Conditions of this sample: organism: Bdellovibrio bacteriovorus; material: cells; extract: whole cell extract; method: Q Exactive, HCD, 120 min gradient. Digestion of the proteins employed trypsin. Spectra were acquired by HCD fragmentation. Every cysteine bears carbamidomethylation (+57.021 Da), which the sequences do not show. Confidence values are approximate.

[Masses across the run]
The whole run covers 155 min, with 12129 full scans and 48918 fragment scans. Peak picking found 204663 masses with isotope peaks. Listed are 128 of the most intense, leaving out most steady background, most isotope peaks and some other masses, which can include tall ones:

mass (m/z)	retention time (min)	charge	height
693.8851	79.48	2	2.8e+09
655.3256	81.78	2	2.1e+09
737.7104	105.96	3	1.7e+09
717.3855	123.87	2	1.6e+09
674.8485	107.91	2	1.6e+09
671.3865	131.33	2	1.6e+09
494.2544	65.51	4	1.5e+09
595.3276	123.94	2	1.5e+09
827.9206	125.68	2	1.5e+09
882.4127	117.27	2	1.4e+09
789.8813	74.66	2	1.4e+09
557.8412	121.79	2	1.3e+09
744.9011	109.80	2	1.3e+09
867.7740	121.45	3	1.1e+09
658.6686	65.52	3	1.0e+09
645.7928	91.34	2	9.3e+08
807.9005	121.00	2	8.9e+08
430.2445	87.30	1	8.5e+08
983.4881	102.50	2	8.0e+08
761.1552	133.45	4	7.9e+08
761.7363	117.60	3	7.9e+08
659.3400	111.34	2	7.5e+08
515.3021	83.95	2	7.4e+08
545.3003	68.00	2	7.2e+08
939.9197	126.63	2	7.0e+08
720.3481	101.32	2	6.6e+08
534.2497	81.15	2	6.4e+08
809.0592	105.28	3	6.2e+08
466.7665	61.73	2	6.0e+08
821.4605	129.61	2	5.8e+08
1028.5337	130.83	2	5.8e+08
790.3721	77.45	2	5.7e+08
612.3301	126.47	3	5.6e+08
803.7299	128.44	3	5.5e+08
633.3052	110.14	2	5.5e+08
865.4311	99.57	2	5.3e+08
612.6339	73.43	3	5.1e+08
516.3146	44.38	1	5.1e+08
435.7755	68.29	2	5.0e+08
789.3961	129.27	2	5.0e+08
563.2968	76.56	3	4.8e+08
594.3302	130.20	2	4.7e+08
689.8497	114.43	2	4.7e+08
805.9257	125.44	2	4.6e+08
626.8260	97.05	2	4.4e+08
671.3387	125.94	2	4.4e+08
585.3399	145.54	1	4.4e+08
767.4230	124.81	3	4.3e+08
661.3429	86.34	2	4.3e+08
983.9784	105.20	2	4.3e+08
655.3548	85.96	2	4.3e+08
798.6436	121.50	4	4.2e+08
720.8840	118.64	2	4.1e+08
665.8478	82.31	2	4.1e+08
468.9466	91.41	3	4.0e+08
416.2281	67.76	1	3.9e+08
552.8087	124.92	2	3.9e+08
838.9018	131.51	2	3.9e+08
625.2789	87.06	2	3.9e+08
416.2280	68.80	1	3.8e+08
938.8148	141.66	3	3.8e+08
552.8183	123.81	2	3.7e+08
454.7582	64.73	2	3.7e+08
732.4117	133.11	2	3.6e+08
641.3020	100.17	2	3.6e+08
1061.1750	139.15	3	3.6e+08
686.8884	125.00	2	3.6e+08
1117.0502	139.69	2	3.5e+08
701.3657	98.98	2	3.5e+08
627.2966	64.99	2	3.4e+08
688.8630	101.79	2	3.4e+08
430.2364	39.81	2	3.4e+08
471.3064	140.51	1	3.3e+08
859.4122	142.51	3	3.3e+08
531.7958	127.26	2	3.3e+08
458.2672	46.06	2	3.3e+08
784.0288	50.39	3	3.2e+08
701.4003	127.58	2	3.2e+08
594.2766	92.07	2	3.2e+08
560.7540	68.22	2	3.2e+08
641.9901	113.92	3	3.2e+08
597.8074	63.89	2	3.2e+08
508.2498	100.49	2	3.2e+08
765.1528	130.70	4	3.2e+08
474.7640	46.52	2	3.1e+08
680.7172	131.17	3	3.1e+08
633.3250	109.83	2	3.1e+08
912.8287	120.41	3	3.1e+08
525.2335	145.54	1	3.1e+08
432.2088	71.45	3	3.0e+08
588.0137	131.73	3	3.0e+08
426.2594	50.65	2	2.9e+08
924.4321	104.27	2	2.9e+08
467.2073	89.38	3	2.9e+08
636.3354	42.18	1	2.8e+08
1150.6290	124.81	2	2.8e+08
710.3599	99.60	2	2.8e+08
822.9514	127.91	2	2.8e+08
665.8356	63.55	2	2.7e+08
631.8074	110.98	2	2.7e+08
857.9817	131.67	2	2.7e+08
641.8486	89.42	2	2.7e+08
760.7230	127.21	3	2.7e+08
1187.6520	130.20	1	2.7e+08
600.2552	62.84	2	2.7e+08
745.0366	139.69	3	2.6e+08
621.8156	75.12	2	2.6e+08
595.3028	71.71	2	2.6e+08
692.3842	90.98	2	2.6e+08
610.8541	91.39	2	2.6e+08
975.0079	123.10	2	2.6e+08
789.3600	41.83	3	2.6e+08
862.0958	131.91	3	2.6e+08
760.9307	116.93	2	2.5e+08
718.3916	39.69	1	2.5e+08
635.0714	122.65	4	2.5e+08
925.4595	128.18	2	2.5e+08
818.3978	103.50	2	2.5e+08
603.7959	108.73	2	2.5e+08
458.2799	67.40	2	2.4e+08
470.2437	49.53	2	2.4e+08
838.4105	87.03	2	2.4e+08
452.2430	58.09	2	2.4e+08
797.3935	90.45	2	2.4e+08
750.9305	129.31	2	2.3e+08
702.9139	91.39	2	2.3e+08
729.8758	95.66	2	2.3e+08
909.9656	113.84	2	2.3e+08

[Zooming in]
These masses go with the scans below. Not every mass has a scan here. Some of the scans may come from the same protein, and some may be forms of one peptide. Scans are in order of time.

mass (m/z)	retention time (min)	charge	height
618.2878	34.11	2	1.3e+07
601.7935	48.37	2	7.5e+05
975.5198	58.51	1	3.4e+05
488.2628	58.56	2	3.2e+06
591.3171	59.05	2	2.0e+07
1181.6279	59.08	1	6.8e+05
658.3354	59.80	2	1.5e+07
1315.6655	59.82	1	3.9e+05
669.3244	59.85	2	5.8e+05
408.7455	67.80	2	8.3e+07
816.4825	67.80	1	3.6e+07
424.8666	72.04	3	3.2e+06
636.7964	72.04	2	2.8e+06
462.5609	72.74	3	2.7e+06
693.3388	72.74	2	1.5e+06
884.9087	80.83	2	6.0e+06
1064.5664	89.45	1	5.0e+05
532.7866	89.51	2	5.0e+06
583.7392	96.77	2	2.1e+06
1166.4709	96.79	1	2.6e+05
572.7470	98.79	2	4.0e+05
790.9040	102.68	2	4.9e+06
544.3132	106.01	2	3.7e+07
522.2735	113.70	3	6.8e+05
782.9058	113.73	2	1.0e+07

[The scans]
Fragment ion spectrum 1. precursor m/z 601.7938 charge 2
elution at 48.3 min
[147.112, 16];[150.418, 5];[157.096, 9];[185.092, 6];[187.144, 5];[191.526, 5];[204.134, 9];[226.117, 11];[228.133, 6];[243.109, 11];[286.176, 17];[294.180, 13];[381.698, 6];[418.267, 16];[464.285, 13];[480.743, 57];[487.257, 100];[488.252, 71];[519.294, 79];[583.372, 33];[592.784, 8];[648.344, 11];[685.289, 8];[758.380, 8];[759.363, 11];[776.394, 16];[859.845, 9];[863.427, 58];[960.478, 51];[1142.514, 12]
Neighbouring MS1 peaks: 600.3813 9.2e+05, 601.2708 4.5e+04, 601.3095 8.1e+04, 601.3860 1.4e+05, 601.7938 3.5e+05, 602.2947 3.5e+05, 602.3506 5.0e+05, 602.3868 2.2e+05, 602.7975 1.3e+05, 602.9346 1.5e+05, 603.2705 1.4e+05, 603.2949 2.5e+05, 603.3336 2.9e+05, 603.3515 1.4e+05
Fragment ions:
y1: 147.11
y2: 294.18
y4: 519.29
y6: 776.39
y7: 863.43
y8: 960.48
y8²⁺: 480.74
b3: 243.11
y6-H2O: 758.38
y6-NH3: 759.36
prec-H2O²⁺: 592.78
PS-CO internal: 157.10
PS internal: 185.09
PQ internal: 226.12
Proposed peptide: AGNPSQEPQFK
ID confidence: 99%
Protein: Transketolase-like pyrimidine-binding domain-containing protein (Bd3475, Q6MHR5)

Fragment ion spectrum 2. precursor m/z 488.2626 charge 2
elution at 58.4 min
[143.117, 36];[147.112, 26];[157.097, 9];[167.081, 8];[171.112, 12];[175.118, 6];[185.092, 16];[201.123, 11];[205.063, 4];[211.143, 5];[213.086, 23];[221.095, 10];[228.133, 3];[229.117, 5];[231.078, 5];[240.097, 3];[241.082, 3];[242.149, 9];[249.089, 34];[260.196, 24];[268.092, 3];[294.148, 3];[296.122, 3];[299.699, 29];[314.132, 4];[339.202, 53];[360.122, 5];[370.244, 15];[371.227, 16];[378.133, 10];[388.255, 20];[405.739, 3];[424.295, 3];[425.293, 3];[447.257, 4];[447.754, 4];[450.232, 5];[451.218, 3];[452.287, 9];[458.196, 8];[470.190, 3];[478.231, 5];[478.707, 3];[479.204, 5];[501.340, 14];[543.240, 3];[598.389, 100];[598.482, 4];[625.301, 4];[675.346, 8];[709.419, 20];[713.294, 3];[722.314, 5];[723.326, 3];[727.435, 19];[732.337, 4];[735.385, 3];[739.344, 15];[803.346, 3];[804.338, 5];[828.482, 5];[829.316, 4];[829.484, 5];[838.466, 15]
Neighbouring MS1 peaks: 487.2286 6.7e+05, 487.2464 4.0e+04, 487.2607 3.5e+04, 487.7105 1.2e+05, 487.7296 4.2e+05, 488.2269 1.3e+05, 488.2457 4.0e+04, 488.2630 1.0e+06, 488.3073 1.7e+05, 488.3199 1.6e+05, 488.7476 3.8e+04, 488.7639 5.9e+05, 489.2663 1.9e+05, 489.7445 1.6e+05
Fragment ions:
y1: 147.11
y2: 260.20
y3: 388.26
y4: 501.34
y5: 598.39
y5²⁺: 299.70
y6: 727.44
y7: 828.48
b2: 249.09
b3: 378.13
y3-H2O: 370.24
y3-NH3: 371.23
y6-H2O: 709.42
y7-H2O²⁺: 405.74
b2-CH4SO: 185.09
b2-H2O: 231.08
b3-CH4SO: 314.13
b3-H2O: 360.12
a2: 221.10
PI internal: 211.14
IQ internal: 242.15
PIQ internal: 339.20
PIQI internal: 452.29
Proposed peptide: M[Oxidation]TEPIQIK
ID confidence: 99%
Protein: Transketolase-like pyrimidine-binding domain-containing protein (Bd3475, Q6MHR5)

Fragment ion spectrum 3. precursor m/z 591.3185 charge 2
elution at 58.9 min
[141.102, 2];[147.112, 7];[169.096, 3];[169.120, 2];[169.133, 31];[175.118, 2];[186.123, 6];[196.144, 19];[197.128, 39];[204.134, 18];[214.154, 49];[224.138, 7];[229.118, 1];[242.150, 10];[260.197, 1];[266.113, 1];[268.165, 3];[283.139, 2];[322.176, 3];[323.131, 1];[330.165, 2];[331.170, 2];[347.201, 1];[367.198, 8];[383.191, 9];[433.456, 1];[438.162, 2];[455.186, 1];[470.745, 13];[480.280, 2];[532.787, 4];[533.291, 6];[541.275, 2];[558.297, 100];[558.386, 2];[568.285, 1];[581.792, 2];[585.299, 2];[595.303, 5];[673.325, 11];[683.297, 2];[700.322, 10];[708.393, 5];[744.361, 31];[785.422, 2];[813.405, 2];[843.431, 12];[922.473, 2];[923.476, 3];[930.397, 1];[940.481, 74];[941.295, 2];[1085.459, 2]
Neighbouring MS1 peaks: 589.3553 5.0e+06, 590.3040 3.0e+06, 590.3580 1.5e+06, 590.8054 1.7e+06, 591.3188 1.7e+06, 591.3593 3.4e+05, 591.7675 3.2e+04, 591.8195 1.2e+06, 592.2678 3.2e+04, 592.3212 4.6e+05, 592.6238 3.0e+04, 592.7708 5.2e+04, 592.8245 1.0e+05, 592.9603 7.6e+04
Fragment ions:
y1: 175.12
y3: 347.20
y5: 558.30
y6: 673.33
y7: 744.36
y8: 843.43
y9: 940.48
y9²⁺: 470.75
b2: 242.15
y5-NH3: 541.28
y9-H2O: 922.47
b2-H2O: 224.14
b3-NH3: 322.18
a2: 214.15
PV-CO internal: 169.13
PV internal: 197.13
PVA internal: 268.17
PNA internal: 283.14
PVAD internal: 383.19
Proposed peptide: QIPVADPNATR
ID confidence: 99%
Protein: Transketolase-like pyrimidine-binding domain-containing protein (Bd3475, Q6MHR5)

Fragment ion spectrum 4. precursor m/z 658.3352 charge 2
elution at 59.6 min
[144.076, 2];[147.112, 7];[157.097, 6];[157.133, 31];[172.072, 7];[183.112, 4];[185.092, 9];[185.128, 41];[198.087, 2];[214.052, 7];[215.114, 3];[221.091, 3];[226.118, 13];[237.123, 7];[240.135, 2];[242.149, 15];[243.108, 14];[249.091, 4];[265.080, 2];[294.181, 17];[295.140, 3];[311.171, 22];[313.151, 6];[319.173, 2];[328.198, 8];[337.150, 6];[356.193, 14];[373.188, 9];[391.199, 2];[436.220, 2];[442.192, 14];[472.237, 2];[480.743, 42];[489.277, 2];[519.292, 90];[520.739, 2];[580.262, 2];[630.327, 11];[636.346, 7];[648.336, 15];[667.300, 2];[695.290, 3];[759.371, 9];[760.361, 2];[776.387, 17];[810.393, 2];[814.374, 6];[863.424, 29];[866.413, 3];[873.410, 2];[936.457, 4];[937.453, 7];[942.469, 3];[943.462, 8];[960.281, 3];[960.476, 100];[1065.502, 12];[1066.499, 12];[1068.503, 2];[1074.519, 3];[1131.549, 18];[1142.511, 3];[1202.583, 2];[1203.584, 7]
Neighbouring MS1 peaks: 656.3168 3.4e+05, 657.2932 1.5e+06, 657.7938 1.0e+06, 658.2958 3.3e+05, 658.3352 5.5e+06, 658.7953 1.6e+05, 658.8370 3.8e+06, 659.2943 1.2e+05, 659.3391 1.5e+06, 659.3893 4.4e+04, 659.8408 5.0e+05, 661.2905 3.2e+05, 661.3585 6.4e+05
Compared with scan 1, the neutral mass is about 113.08 Da heavier. Shared peaks include that scan's y1, y2, y4, y6, y7, y8 and y8²⁺. Shifted by that mass: that scan's b3 to 356.19 (b4 here).
Fragment ions:
y1: 147.11
y2: 294.18
y4: 519.29
y5: 648.34
y6: 776.39
y7: 863.42
y8: 960.48
y8²⁺: 480.74
y9: 1074.52
y10: 1131.55
y11: 1202.58
b2: 185.13
b3: 242.15
b4: 356.19
y5-H2O: 630.33
y6-NH3: 759.37
y8-H2O: 942.47
b5-NH3: 436.22
a2: 157.13
a4: 328.20
GN-CO internal: 144.08
PS-CO internal: 157.10
GN internal: 172.07
PS internal: 185.09
PQ internal: 226.12
AGN internal: 243.11
PSQ-H2O internal: 295.14
PSQ internal: 313.15
PQF internal: 373.19
PSQE internal: 442.19
PSQEPQ internal: 667.30
Proposed peptide: LAGNPSQEPQFK
ID confidence: 99%
Protein: Transketolase-like pyrimidine-binding domain-containing protein (Bd3475, Q6MHR5)

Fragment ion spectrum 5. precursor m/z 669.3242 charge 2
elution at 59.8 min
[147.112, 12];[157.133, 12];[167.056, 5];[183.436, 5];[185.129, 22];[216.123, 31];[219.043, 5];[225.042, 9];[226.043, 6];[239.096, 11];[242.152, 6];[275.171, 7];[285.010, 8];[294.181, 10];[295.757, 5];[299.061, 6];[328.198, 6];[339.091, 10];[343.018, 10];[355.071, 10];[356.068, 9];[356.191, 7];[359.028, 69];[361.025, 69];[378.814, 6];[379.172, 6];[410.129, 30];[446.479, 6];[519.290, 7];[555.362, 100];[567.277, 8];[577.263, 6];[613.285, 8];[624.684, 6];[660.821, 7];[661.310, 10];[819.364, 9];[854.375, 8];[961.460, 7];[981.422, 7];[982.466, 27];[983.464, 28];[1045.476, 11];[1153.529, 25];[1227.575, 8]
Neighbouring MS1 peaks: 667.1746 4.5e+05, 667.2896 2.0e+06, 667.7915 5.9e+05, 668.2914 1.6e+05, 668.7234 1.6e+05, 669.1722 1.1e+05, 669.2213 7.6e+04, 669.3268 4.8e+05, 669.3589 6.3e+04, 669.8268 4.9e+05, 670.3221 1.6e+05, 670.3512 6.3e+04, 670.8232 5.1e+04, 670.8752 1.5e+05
Against scan 4, the neutral mass is about 21.98 Da heavier. Shared peaks include that scan's b2, b3, b4, y1, y2 and y4. Moved by the same mass: scan 4's y8 to 982.47, y10 to 1153.53.
Fragment ions:
y1: 147.11
y2: 294.18
y4: 519.29
y8: 982.47
y10: 1153.53
y10²⁺: 577.26
b2: 185.13
b3: 242.15
b4: 356.19
b8: 819.36
a2: 157.13
a4: 328.20
prec-NH3²⁺: 660.82
y8+i: 983.46
Proposed peptide: LAGNPSQEPQFK with a sodium ion in place of a proton (+21.982 Da) (unlocalised)
ID confidence: 90%
Protein: Transketolase-like pyrimidine-binding domain-containing protein (Bd3475, Q6MHR5)

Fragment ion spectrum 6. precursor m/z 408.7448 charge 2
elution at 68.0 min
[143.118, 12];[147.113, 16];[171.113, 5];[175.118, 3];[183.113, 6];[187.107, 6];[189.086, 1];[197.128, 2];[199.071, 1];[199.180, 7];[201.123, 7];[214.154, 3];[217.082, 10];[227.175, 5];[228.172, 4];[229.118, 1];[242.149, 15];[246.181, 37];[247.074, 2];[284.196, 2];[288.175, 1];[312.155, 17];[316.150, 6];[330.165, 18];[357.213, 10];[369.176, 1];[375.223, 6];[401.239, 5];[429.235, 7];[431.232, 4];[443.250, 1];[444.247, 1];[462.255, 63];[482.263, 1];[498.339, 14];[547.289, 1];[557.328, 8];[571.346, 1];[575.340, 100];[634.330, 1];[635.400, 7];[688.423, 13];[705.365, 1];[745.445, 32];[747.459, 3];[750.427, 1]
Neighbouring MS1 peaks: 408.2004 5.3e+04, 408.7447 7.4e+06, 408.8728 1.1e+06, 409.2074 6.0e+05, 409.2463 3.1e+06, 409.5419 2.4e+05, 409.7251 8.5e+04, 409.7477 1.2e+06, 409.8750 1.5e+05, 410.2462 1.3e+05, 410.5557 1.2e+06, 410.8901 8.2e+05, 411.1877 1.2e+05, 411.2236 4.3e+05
Fragment ions:
y1: 147.11
y2: 246.18
y3: 375.22
y4: 462.26
y5: 575.34
y5²⁺: 288.18
y6: 688.42
y7: 745.45
b3: 242.15
y2-H2O: 228.17
y3-H2O: 357.21
y4-H2O: 444.25
y5-H2O: 557.33
a3: 214.15
GI-CO internal: 143.12
GI internal: 171.11
LS-H2O internal: 183.11
SE-CO internal: 189.09
SE-H2O internal: 199.07
IL-CO internal: 199.18
LS internal: 201.12
SE internal: 217.08
IL internal: 227.18
EV internal: 229.12
GIL internal: 284.20
LSE-H2O internal: 312.16
SEV internal: 316.15
LSE internal: 330.17
LSEV internal: 429.24
ILSE internal: 443.25
Proposed peptide: AGILSEVK
ID confidence: 99%
Protein: Small ribosomal subunit protein bS21 (rpsU, Q6MR60)

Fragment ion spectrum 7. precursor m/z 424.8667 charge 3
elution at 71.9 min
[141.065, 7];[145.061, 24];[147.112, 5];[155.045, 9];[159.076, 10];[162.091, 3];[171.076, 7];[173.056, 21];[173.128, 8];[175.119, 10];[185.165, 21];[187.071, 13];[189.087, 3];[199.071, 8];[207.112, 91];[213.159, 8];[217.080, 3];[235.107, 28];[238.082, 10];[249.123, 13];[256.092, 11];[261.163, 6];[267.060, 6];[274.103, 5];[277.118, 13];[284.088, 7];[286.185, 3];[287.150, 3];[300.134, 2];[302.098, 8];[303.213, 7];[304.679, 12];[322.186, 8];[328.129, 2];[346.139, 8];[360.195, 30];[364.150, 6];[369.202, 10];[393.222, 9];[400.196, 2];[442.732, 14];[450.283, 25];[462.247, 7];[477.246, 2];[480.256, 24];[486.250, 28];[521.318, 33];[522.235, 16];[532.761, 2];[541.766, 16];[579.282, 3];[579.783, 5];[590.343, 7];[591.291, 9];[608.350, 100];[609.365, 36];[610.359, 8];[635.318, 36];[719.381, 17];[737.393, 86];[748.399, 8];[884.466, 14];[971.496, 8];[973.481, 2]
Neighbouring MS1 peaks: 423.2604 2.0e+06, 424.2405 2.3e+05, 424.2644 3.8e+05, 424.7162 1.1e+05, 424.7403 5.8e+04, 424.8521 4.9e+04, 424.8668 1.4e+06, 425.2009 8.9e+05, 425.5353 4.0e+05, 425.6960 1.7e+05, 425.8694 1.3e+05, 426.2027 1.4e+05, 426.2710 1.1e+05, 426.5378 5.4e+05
Fragment ions:
y1: 147.11
y2: 303.21
y3: 450.28
y4: 521.32
y4²⁺: 261.16
y5: 608.35
y5²⁺: 304.68
y6: 737.39
y6²⁺: 369.20
y7: 884.47
y7²⁺: 442.73
y8: 971.50
y8²⁺: 486.25
y10²⁺: 579.28
b2: 173.06
b3: 302.10
y2-NH3: 286.19
y5-H2O: 590.34
y6-H2O: 719.38
y6-H2O²⁺: 360.20
y8-H2O²⁺: 477.25
y9-H2O²⁺: 541.77
b2-H2O: 155.05
b3-H2O: 284.09
a2: 145.06
a3: 274.10
SA-H2O internal: 141.07
SA internal: 159.08
GE internal: 187.07
ES-CO internal: 189.09
ES-H2O internal: 199.07
SF-CO internal: 207.11
ES internal: 217.08
SF internal: 235.11
FE-CO internal: 249.12
FE internal: 277.12
ESF-H2O internal: 346.14
ESF internal: 364.15
SAFR internal: 462.25
Proposed peptide: DGESFESAFRK
ID confidence: 99%
Protein: Small ribosomal subunit protein bS21 (rpsU, Q6MR60)

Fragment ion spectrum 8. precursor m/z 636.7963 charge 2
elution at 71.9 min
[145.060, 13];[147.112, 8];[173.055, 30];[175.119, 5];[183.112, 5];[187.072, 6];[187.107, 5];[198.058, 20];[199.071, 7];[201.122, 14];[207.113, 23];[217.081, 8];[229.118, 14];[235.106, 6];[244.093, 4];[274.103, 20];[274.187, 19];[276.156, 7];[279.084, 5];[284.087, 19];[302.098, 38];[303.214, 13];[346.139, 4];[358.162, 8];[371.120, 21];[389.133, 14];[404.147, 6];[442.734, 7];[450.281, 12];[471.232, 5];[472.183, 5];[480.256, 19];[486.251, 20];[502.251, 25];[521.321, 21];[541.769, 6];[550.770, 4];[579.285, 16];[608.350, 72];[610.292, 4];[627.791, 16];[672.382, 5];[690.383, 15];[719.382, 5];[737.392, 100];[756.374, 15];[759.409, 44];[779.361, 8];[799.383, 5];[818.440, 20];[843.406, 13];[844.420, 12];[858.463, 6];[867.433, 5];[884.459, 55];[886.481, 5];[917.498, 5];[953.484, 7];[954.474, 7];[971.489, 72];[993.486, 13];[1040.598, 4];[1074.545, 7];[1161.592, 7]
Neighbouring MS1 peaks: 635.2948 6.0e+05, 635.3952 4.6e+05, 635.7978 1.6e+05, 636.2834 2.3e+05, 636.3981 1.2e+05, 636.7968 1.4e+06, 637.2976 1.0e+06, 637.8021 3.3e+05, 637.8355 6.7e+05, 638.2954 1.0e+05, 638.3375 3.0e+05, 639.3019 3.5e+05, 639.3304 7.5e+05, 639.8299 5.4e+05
The same neutral mass as scan 7, at another charge and at about the same time. Shared peaks include that scan's y4, y5, y6, y7, y7²⁺, y8, y8²⁺ and y10²⁺.
Fragment ions:
y1: 147.11
y2: 303.21
y3: 450.28
y4: 521.32
y5: 608.35
y6: 737.39
y7: 884.46
y7²⁺: 442.73
y8: 971.49
y8²⁺: 486.25
y9²⁺: 550.77
y10²⁺: 579.29
b2: 173.06
b3: 302.10
b4: 389.13
y6-H2O: 719.38
y7-NH3: 867.43
y8-H2O: 953.48
y8-NH3: 954.47
y9-H2O²⁺: 541.77
b3-H2O: 284.09
b4-H2O: 371.12
a2: 145.06
a3: 274.10
prec-H2O²⁺: 627.79
GE internal: 187.07
ES-H2O internal: 199.07
SF-CO internal: 207.11
ES internal: 217.08
SF internal: 235.11
Proposed peptide: DGESFESAFRK
ID confidence: 99%
Protein: Small ribosomal subunit protein bS21 (rpsU, Q6MR60)

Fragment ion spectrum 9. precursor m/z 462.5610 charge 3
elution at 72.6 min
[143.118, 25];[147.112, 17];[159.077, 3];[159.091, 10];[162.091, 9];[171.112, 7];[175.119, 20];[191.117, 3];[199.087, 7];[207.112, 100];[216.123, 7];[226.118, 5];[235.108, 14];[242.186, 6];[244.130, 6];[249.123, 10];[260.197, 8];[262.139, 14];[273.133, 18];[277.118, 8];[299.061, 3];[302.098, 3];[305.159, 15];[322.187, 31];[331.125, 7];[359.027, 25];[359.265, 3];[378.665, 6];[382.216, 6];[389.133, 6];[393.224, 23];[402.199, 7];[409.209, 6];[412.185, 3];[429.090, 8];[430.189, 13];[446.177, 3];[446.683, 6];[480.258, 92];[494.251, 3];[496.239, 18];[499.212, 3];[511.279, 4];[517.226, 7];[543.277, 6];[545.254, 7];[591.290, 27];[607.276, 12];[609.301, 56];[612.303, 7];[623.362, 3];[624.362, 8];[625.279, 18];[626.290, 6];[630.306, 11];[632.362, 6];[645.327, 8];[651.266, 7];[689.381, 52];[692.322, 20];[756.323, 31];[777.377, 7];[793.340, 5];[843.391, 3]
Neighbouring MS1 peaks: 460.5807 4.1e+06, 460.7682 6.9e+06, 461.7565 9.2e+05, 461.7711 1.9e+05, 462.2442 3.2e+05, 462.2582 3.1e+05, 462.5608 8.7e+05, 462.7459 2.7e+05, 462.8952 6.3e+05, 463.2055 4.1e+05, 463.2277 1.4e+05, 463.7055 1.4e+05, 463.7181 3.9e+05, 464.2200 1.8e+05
Fragment ions:
y1: 175.12
y2: 322.19
y3: 393.22
y4: 480.26
y5: 609.30
y7: 843.39
b2: 242.19
b5: 543.28
b6: 630.31
b7: 777.38
y2-NH3: 305.16
y5-H2O: 591.29
b6-H2O: 612.30
DGE internal: 302.10
DGES internal: 389.13
KDGE internal: 430.19
Proposed peptide: IKDGESFESAFR
ID confidence: 99%
Protein: Small ribosomal subunit protein bS21 (rpsU, Q6MR60)

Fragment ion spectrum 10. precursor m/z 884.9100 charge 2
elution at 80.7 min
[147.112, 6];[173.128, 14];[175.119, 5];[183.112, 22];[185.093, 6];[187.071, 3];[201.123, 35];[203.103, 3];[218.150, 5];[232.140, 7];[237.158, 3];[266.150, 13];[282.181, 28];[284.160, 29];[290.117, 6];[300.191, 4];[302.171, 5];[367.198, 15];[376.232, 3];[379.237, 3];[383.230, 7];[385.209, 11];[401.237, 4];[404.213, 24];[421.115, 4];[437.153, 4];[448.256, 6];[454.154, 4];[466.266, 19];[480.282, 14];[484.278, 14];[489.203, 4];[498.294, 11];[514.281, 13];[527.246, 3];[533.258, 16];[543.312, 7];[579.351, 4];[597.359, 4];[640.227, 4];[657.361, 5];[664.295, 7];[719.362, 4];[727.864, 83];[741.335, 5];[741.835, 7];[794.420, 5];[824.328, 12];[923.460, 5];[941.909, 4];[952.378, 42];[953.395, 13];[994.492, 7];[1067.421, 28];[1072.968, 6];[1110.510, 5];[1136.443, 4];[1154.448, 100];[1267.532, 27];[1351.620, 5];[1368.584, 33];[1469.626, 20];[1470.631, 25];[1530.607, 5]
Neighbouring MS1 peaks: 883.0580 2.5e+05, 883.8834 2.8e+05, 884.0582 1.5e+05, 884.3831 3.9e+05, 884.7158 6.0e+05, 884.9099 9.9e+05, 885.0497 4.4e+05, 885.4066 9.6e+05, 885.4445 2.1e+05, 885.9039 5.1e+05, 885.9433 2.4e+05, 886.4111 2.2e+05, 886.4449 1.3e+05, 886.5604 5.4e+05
Fragment ions:
y1: 147.11
y2: 218.15
y4: 404.21
y5: 533.26
y6: 664.30
y7: 824.33
y9: 952.38
y10: 1067.42
y11: 1154.45
y12: 1267.53
y13: 1368.58
y14: 1469.63
b2: 201.12
b3: 300.19
b4: 401.24
y11-H2O: 1136.44
b2-H2O: 183.11
b3-H2O: 282.18
b4-H2O: 383.23
b5-H2O: 484.28
b6-H2O: 597.36
a2: 173.13
TT-H2O internal: 185.09
EG internal: 187.07
TT internal: 203.10
TVT-H2O internal: 284.16
TVT internal: 302.17
y14+i: 1470.63
Proposed peptide: VTVTTISDGACMEGEAK
ID confidence: 99%
Protein: Transketolase-like pyrimidine-binding domain-containing protein (Bd3475, Q6MHR5)

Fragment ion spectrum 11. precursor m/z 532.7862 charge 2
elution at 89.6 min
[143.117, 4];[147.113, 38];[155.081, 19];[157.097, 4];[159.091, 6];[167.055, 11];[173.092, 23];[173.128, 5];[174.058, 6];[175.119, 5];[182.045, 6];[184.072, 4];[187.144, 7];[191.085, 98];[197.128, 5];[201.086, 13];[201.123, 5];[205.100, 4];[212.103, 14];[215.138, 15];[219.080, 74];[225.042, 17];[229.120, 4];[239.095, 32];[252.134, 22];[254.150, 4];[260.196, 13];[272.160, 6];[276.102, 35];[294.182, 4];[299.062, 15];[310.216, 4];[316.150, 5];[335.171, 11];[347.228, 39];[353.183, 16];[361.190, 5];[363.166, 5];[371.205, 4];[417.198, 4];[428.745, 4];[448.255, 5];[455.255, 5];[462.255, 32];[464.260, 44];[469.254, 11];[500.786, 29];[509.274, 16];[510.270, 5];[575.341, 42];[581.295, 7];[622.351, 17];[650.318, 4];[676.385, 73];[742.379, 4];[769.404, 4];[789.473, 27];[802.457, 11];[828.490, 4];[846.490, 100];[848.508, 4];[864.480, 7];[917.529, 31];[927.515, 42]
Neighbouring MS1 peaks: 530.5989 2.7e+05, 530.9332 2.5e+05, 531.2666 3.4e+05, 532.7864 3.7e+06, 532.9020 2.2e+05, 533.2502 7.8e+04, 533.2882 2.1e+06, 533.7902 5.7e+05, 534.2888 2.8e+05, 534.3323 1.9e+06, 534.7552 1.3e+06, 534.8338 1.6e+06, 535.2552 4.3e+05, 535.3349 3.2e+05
Fragment ions:
y1: 147.11
y2: 260.20
y3: 347.23
y4: 462.26
y5: 575.34
y6: 676.39
y7: 789.47
y8: 846.49
y9: 917.53
b2: 219.08
b3: 276.10
b2-CH4SO: 155.08
b3-CH4SO: 212.10
a2: 191.09
prec-CH4SO²⁺: 500.79
SL-CO internal: 173.13
LT-CO internal: 187.14
LT-H2O internal: 197.13
SL internal: 201.12
LT internal: 215.14
LD internal: 229.12
GLT-H2O internal: 254.15
GLT internal: 272.16
LDS internal: 316.15
TLDS internal: 417.20
Proposed peptide: M[Oxidation]AGLTLDSLK
ID confidence: 99%
Protein: Transketolase-like pyrimidine-binding domain-containing protein (Bd3475, Q6MHR5)

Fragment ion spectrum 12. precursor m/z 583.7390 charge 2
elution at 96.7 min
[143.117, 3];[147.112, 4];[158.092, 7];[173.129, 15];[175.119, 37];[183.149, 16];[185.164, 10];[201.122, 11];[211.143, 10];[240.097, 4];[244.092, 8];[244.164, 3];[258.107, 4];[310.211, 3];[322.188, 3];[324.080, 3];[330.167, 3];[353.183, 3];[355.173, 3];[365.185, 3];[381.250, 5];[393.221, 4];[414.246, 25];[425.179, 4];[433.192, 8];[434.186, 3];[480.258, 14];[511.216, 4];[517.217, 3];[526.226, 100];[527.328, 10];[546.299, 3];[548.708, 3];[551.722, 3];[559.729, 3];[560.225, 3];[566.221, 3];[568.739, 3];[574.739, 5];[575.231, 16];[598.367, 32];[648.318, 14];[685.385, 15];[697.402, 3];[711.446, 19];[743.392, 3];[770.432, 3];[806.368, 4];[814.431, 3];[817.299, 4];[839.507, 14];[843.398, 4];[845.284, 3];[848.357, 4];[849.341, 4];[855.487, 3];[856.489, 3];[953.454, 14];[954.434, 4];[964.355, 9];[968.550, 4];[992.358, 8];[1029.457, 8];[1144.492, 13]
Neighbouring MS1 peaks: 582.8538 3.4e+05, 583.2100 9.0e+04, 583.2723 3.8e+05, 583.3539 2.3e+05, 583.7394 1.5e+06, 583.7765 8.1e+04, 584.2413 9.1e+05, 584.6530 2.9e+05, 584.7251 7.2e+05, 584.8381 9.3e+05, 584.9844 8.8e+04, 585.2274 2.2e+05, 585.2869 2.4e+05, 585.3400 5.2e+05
Against scan 9, the neutral mass is about 219.20 Da lighter. The peaks in common include scan 9's y1, y2, y3, y4 and y7. Shifted by that mass: scan 9's b5 to 324.08 (b3 here).
Fragment ions:
y1: 175.12
y2: 322.19
y3: 393.22
y4: 480.26
y7: 843.40
y9: 1029.46
b3: 324.08
b8: 845.28
b9: 992.36
y1-NH3: 158.09
y8-H2O: 954.43
a8: 817.30
prec-H2O²⁺: 574.74
prec-NH3²⁺: 575.23
Proposed peptide: DGESFESAFR with a sodium ion in place of a proton (+21.982 Da); the site is not settled
ID confidence: 90%
Protein: Small ribosomal subunit protein bS21 (rpsU, Q6MR60)

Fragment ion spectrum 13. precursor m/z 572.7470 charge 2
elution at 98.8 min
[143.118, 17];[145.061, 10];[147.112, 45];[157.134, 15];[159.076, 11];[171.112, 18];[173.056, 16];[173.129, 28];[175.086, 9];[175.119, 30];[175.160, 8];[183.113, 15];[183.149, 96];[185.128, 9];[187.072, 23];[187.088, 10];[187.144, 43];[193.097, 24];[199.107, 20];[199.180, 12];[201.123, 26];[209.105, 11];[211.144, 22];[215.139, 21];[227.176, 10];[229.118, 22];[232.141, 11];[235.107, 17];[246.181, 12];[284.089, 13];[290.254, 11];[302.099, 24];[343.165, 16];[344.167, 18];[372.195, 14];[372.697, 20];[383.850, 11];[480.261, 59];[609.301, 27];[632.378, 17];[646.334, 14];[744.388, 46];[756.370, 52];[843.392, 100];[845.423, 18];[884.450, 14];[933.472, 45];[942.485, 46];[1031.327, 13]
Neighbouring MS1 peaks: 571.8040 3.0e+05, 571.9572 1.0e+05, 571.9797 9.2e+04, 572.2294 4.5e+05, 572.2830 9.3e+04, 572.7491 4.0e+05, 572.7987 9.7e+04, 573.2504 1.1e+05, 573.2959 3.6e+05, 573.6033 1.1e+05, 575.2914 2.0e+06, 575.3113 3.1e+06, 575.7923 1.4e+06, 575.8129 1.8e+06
Against scan 12, the neutral mass is about 21.98 Da lighter. Shared peaks include scan 12's y1, y4 and y7. Moved by the same mass: scan 12's b3 to 302.10.
Fragment ions:
y1: 175.12
y4: 480.26
y5: 609.30
y6: 756.37
y7: 843.39
b2: 173.06
b3: 302.10
b3-H2O: 284.09
a2: 145.06
Proposed peptide: DGESFESAFR
ID confidence: 99%
Protein: Small ribosomal subunit protein bS21 (rpsU, Q6MR60)

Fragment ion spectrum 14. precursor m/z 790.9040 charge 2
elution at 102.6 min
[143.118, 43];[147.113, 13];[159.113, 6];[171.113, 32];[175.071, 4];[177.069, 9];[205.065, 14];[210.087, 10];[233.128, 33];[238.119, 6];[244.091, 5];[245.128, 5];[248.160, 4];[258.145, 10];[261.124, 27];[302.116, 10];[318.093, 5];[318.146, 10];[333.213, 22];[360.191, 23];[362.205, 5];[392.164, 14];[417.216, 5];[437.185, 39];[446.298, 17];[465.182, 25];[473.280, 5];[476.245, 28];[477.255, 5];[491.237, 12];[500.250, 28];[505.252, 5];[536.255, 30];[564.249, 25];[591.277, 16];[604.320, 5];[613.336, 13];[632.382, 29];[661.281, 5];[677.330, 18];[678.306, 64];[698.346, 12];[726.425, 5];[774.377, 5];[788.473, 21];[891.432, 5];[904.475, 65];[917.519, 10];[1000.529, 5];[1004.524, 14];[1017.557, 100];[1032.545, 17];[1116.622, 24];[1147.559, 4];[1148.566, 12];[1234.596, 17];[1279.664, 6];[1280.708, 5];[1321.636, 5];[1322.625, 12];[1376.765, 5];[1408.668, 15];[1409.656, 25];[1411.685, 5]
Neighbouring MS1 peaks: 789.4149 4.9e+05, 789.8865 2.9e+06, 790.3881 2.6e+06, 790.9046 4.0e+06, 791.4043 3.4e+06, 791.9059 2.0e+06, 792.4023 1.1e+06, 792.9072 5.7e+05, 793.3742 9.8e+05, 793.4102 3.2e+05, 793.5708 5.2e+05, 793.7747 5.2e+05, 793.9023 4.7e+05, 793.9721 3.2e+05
Fragment ions:
y1: 147.11
y2: 248.16
y3: 362.21
y4: 476.25
y5: 591.28
y6: 678.31
y8: 904.48
y9: 1017.56
y10: 1116.62
y12: 1376.77
b2: 205.07
b3: 302.12
b4: 465.18
b5: 564.25
b6: 677.33
y6-NH3: 661.28
y7-NH3: 774.38
y9-NH3: 1000.53
b3-CH4SO: 238.12
b5-CH4SO: 500.25
b6-CH4SO: 613.34
a2: 177.07
a4: 437.19
a5: 536.26
PY-CO internal: 233.13
PY internal: 261.12
GPY internal: 318.15
PYV internal: 360.19
GPYV internal: 417.22
Proposed peptide: M[Oxidation]GPYVLIISDNNTK
ID confidence: 99%
Protein: Transketolase-like pyrimidine-binding domain-containing protein (Bd3475, Q6MHR5)

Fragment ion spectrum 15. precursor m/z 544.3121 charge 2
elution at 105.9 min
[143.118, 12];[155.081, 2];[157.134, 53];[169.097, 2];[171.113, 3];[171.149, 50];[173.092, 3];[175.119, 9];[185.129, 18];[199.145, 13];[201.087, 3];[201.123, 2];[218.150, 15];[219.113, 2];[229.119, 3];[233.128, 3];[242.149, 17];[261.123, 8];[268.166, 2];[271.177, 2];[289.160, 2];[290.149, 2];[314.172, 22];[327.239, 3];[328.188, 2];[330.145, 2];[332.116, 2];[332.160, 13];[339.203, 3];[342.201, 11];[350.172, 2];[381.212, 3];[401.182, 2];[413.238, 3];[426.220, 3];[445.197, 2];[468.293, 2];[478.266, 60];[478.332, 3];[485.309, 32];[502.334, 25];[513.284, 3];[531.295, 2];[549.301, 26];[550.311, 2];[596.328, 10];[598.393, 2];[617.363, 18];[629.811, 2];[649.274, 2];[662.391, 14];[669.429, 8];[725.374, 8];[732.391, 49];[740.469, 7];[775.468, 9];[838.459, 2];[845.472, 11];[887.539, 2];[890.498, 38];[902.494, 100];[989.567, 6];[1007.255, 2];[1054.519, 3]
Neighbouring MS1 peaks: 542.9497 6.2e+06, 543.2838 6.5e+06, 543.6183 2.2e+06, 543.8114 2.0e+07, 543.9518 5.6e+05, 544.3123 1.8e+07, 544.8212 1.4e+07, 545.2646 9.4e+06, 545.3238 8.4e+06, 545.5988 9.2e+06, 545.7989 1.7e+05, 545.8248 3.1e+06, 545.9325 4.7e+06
Fragment ions:
y2: 218.15
y5: 485.31
y6: 598.39
y7: 669.43
y8: 740.47
y9: 887.54
b2: 201.09
y2-NH3: 201.12
b3-H2O: 330.15
b4-H2O: 401.18
a2: 173.09
Proposed peptide: EAFAAIPGLAK
ID confidence: 90%
Protein: Transketolase-like pyrimidine-binding domain-containing protein (Bd3475, Q6MHR5)
Probably mixed in: ALGIDDTLIR (2+), giving y1 175.12, b2 185.13, b3 242.15, y4 502.33, y5 617.36, y6 732.39, y7 845.47, y8 902.49

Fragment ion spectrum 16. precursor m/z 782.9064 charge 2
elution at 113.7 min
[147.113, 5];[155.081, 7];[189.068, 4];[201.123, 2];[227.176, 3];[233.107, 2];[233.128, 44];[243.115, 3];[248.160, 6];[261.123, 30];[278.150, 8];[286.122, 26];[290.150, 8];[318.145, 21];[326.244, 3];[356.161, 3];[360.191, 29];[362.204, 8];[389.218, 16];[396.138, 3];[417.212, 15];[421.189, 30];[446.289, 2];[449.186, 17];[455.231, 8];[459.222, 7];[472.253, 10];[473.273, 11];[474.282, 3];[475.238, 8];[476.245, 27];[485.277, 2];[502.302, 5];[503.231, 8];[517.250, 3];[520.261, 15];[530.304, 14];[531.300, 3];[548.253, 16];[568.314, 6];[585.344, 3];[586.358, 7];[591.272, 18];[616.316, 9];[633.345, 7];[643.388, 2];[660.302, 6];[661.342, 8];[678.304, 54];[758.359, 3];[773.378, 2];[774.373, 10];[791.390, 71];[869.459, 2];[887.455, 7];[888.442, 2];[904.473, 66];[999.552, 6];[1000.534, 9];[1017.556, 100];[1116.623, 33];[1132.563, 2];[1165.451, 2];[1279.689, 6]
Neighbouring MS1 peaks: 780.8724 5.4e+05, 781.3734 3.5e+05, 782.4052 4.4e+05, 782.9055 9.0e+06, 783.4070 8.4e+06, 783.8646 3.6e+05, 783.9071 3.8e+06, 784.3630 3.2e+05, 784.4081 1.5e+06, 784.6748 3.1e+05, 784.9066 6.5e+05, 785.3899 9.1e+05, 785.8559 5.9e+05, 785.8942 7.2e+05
Compared with scan 14, the neutral mass is about 16.00 Da lighter. Shared peaks include scan 14's y2, y3, y4, y5, y6, y8, y9 and y10. Shifted by that mass: that scan's b2 to 189.07, b3 to 286.12, b4 to 449.19, b5 to 548.25, b6 to 661.34.
Fragment ions:
y1: 147.11
y2: 248.16
y3: 362.20
y4: 476.25
y5: 591.27
y6: 678.30
y7: 791.39
y8: 904.47
y9: 1017.56
y10: 1116.62
y11: 1279.69
b2: 189.07
b3: 286.12
b4: 449.19
b5: 548.25
b6: 661.34
y4-NH3: 459.22
y7-H2O: 773.38
y9-H2O: 999.55
y9-NH3: 1000.53
a4: 421.19
a5: 520.26
a6: 633.35
GP internal: 155.08
IS internal: 201.12
LI internal: 227.18
PY-CO internal: 233.13
PY internal: 261.12
GPY internal: 318.15
VLI internal: 326.24
PYV internal: 360.19
GPYV internal: 417.21
PYVL internal: 473.27
PYVLI internal: 586.36
Proposed peptide: MGPYVLIISDNNTK
ID confidence: 99%
Protein: Transketolase-like pyrimidine-binding domain-containing protein (Bd3475, Q6MHR5)

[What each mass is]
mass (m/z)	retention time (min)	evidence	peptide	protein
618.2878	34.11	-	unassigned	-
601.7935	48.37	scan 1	AGNPSQEPQFK	Transketolase-like pyrimidine-binding domain-containing protein (Q6MHR5)
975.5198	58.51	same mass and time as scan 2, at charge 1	M[Oxidation]TEPIQIK	Transketolase-like pyrimidine-binding domain-containing protein (Q6MHR5)
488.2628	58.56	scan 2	M[Oxidation]TEPIQIK	Transketolase-like pyrimidine-binding domain-containing protein (Q6MHR5)
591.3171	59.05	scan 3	QIPVADPNATR	Transketolase-like pyrimidine-binding domain-containing protein (Q6MHR5)
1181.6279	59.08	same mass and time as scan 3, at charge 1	QIPVADPNATR	Transketolase-like pyrimidine-binding domain-containing protein (Q6MHR5)
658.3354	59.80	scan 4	LAGNPSQEPQFK	Transketolase-like pyrimidine-binding domain-containing protein (Q6MHR5)
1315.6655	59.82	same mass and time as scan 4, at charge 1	LAGNPSQEPQFK	Transketolase-like pyrimidine-binding domain-containing protein (Q6MHR5)
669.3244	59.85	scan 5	LAGNPSQEPQFK plus a sodium ion in place of a proton (+21.982 Da), site not determined	Transketolase-like pyrimidine-binding domain-containing protein (Q6MHR5)
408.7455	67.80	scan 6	AGILSEVK	rpsU
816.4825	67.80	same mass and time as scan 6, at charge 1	AGILSEVK	rpsU
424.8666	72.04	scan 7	DGESFESAFRK	rpsU
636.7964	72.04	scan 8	DGESFESAFRK	rpsU
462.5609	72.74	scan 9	IKDGESFESAFR	rpsU
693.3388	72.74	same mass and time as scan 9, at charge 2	IKDGESFESAFR	rpsU
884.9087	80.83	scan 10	VTVTTISDGACMEGEAK	Transketolase-like pyrimidine-binding domain-containing protein (Q6MHR5)
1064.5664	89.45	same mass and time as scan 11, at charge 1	M[Oxidation]AGLTLDSLK	Transketolase-like pyrimidine-binding domain-containing protein (Q6MHR5)
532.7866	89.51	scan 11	M[Oxidation]AGLTLDSLK	Transketolase-like pyrimidine-binding domain-containing protein (Q6MHR5)
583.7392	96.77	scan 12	DGESFESAFR with a sodium ion in place of a proton (+21.982 Da) (unlocalised)	rpsU
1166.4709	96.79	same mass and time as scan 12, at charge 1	DGESFESAFR plus a sodium ion in place of a proton (+21.982 Da), site not determined	rpsU
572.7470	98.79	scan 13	DGESFESAFR	rpsU
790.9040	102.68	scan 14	M[Oxidation]GPYVLIISDNNTK	Transketolase-like pyrimidine-binding domain-containing protein (Q6MHR5)
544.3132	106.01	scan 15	EAFAAIPGLAK	Transketolase-like pyrimidine-binding domain-containing protein (Q6MHR5)
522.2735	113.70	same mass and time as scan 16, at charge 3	MGPYVLIISDNNTK	Transketolase-like pyrimidine-binding domain-containing protein (Q6MHR5)
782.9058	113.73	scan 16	MGPYVLIISDNNTK	Transketolase-like pyrimidine-binding domain-containing protein (Q6MHR5)

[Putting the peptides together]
- Scans 1, 2, 3, 4, 5, 10, 11, 14, 15 and 16: 8 peptides of Transketolase-like pyrimidine-binding domain-containing protein (Bd3475, Q6MHR5). These scans cover residues 1-8, 11-22, 32-42, 115-124, 175-202 and 206-219 of its 677 residues.
- Scans 6, 7, 8, 9, 12 and 13: 4 peptides of Small ribosomal subunit protein bS21 (rpsU, Q6MR60). These scans cover residues 6-18 and 26-33 of its 66 residues.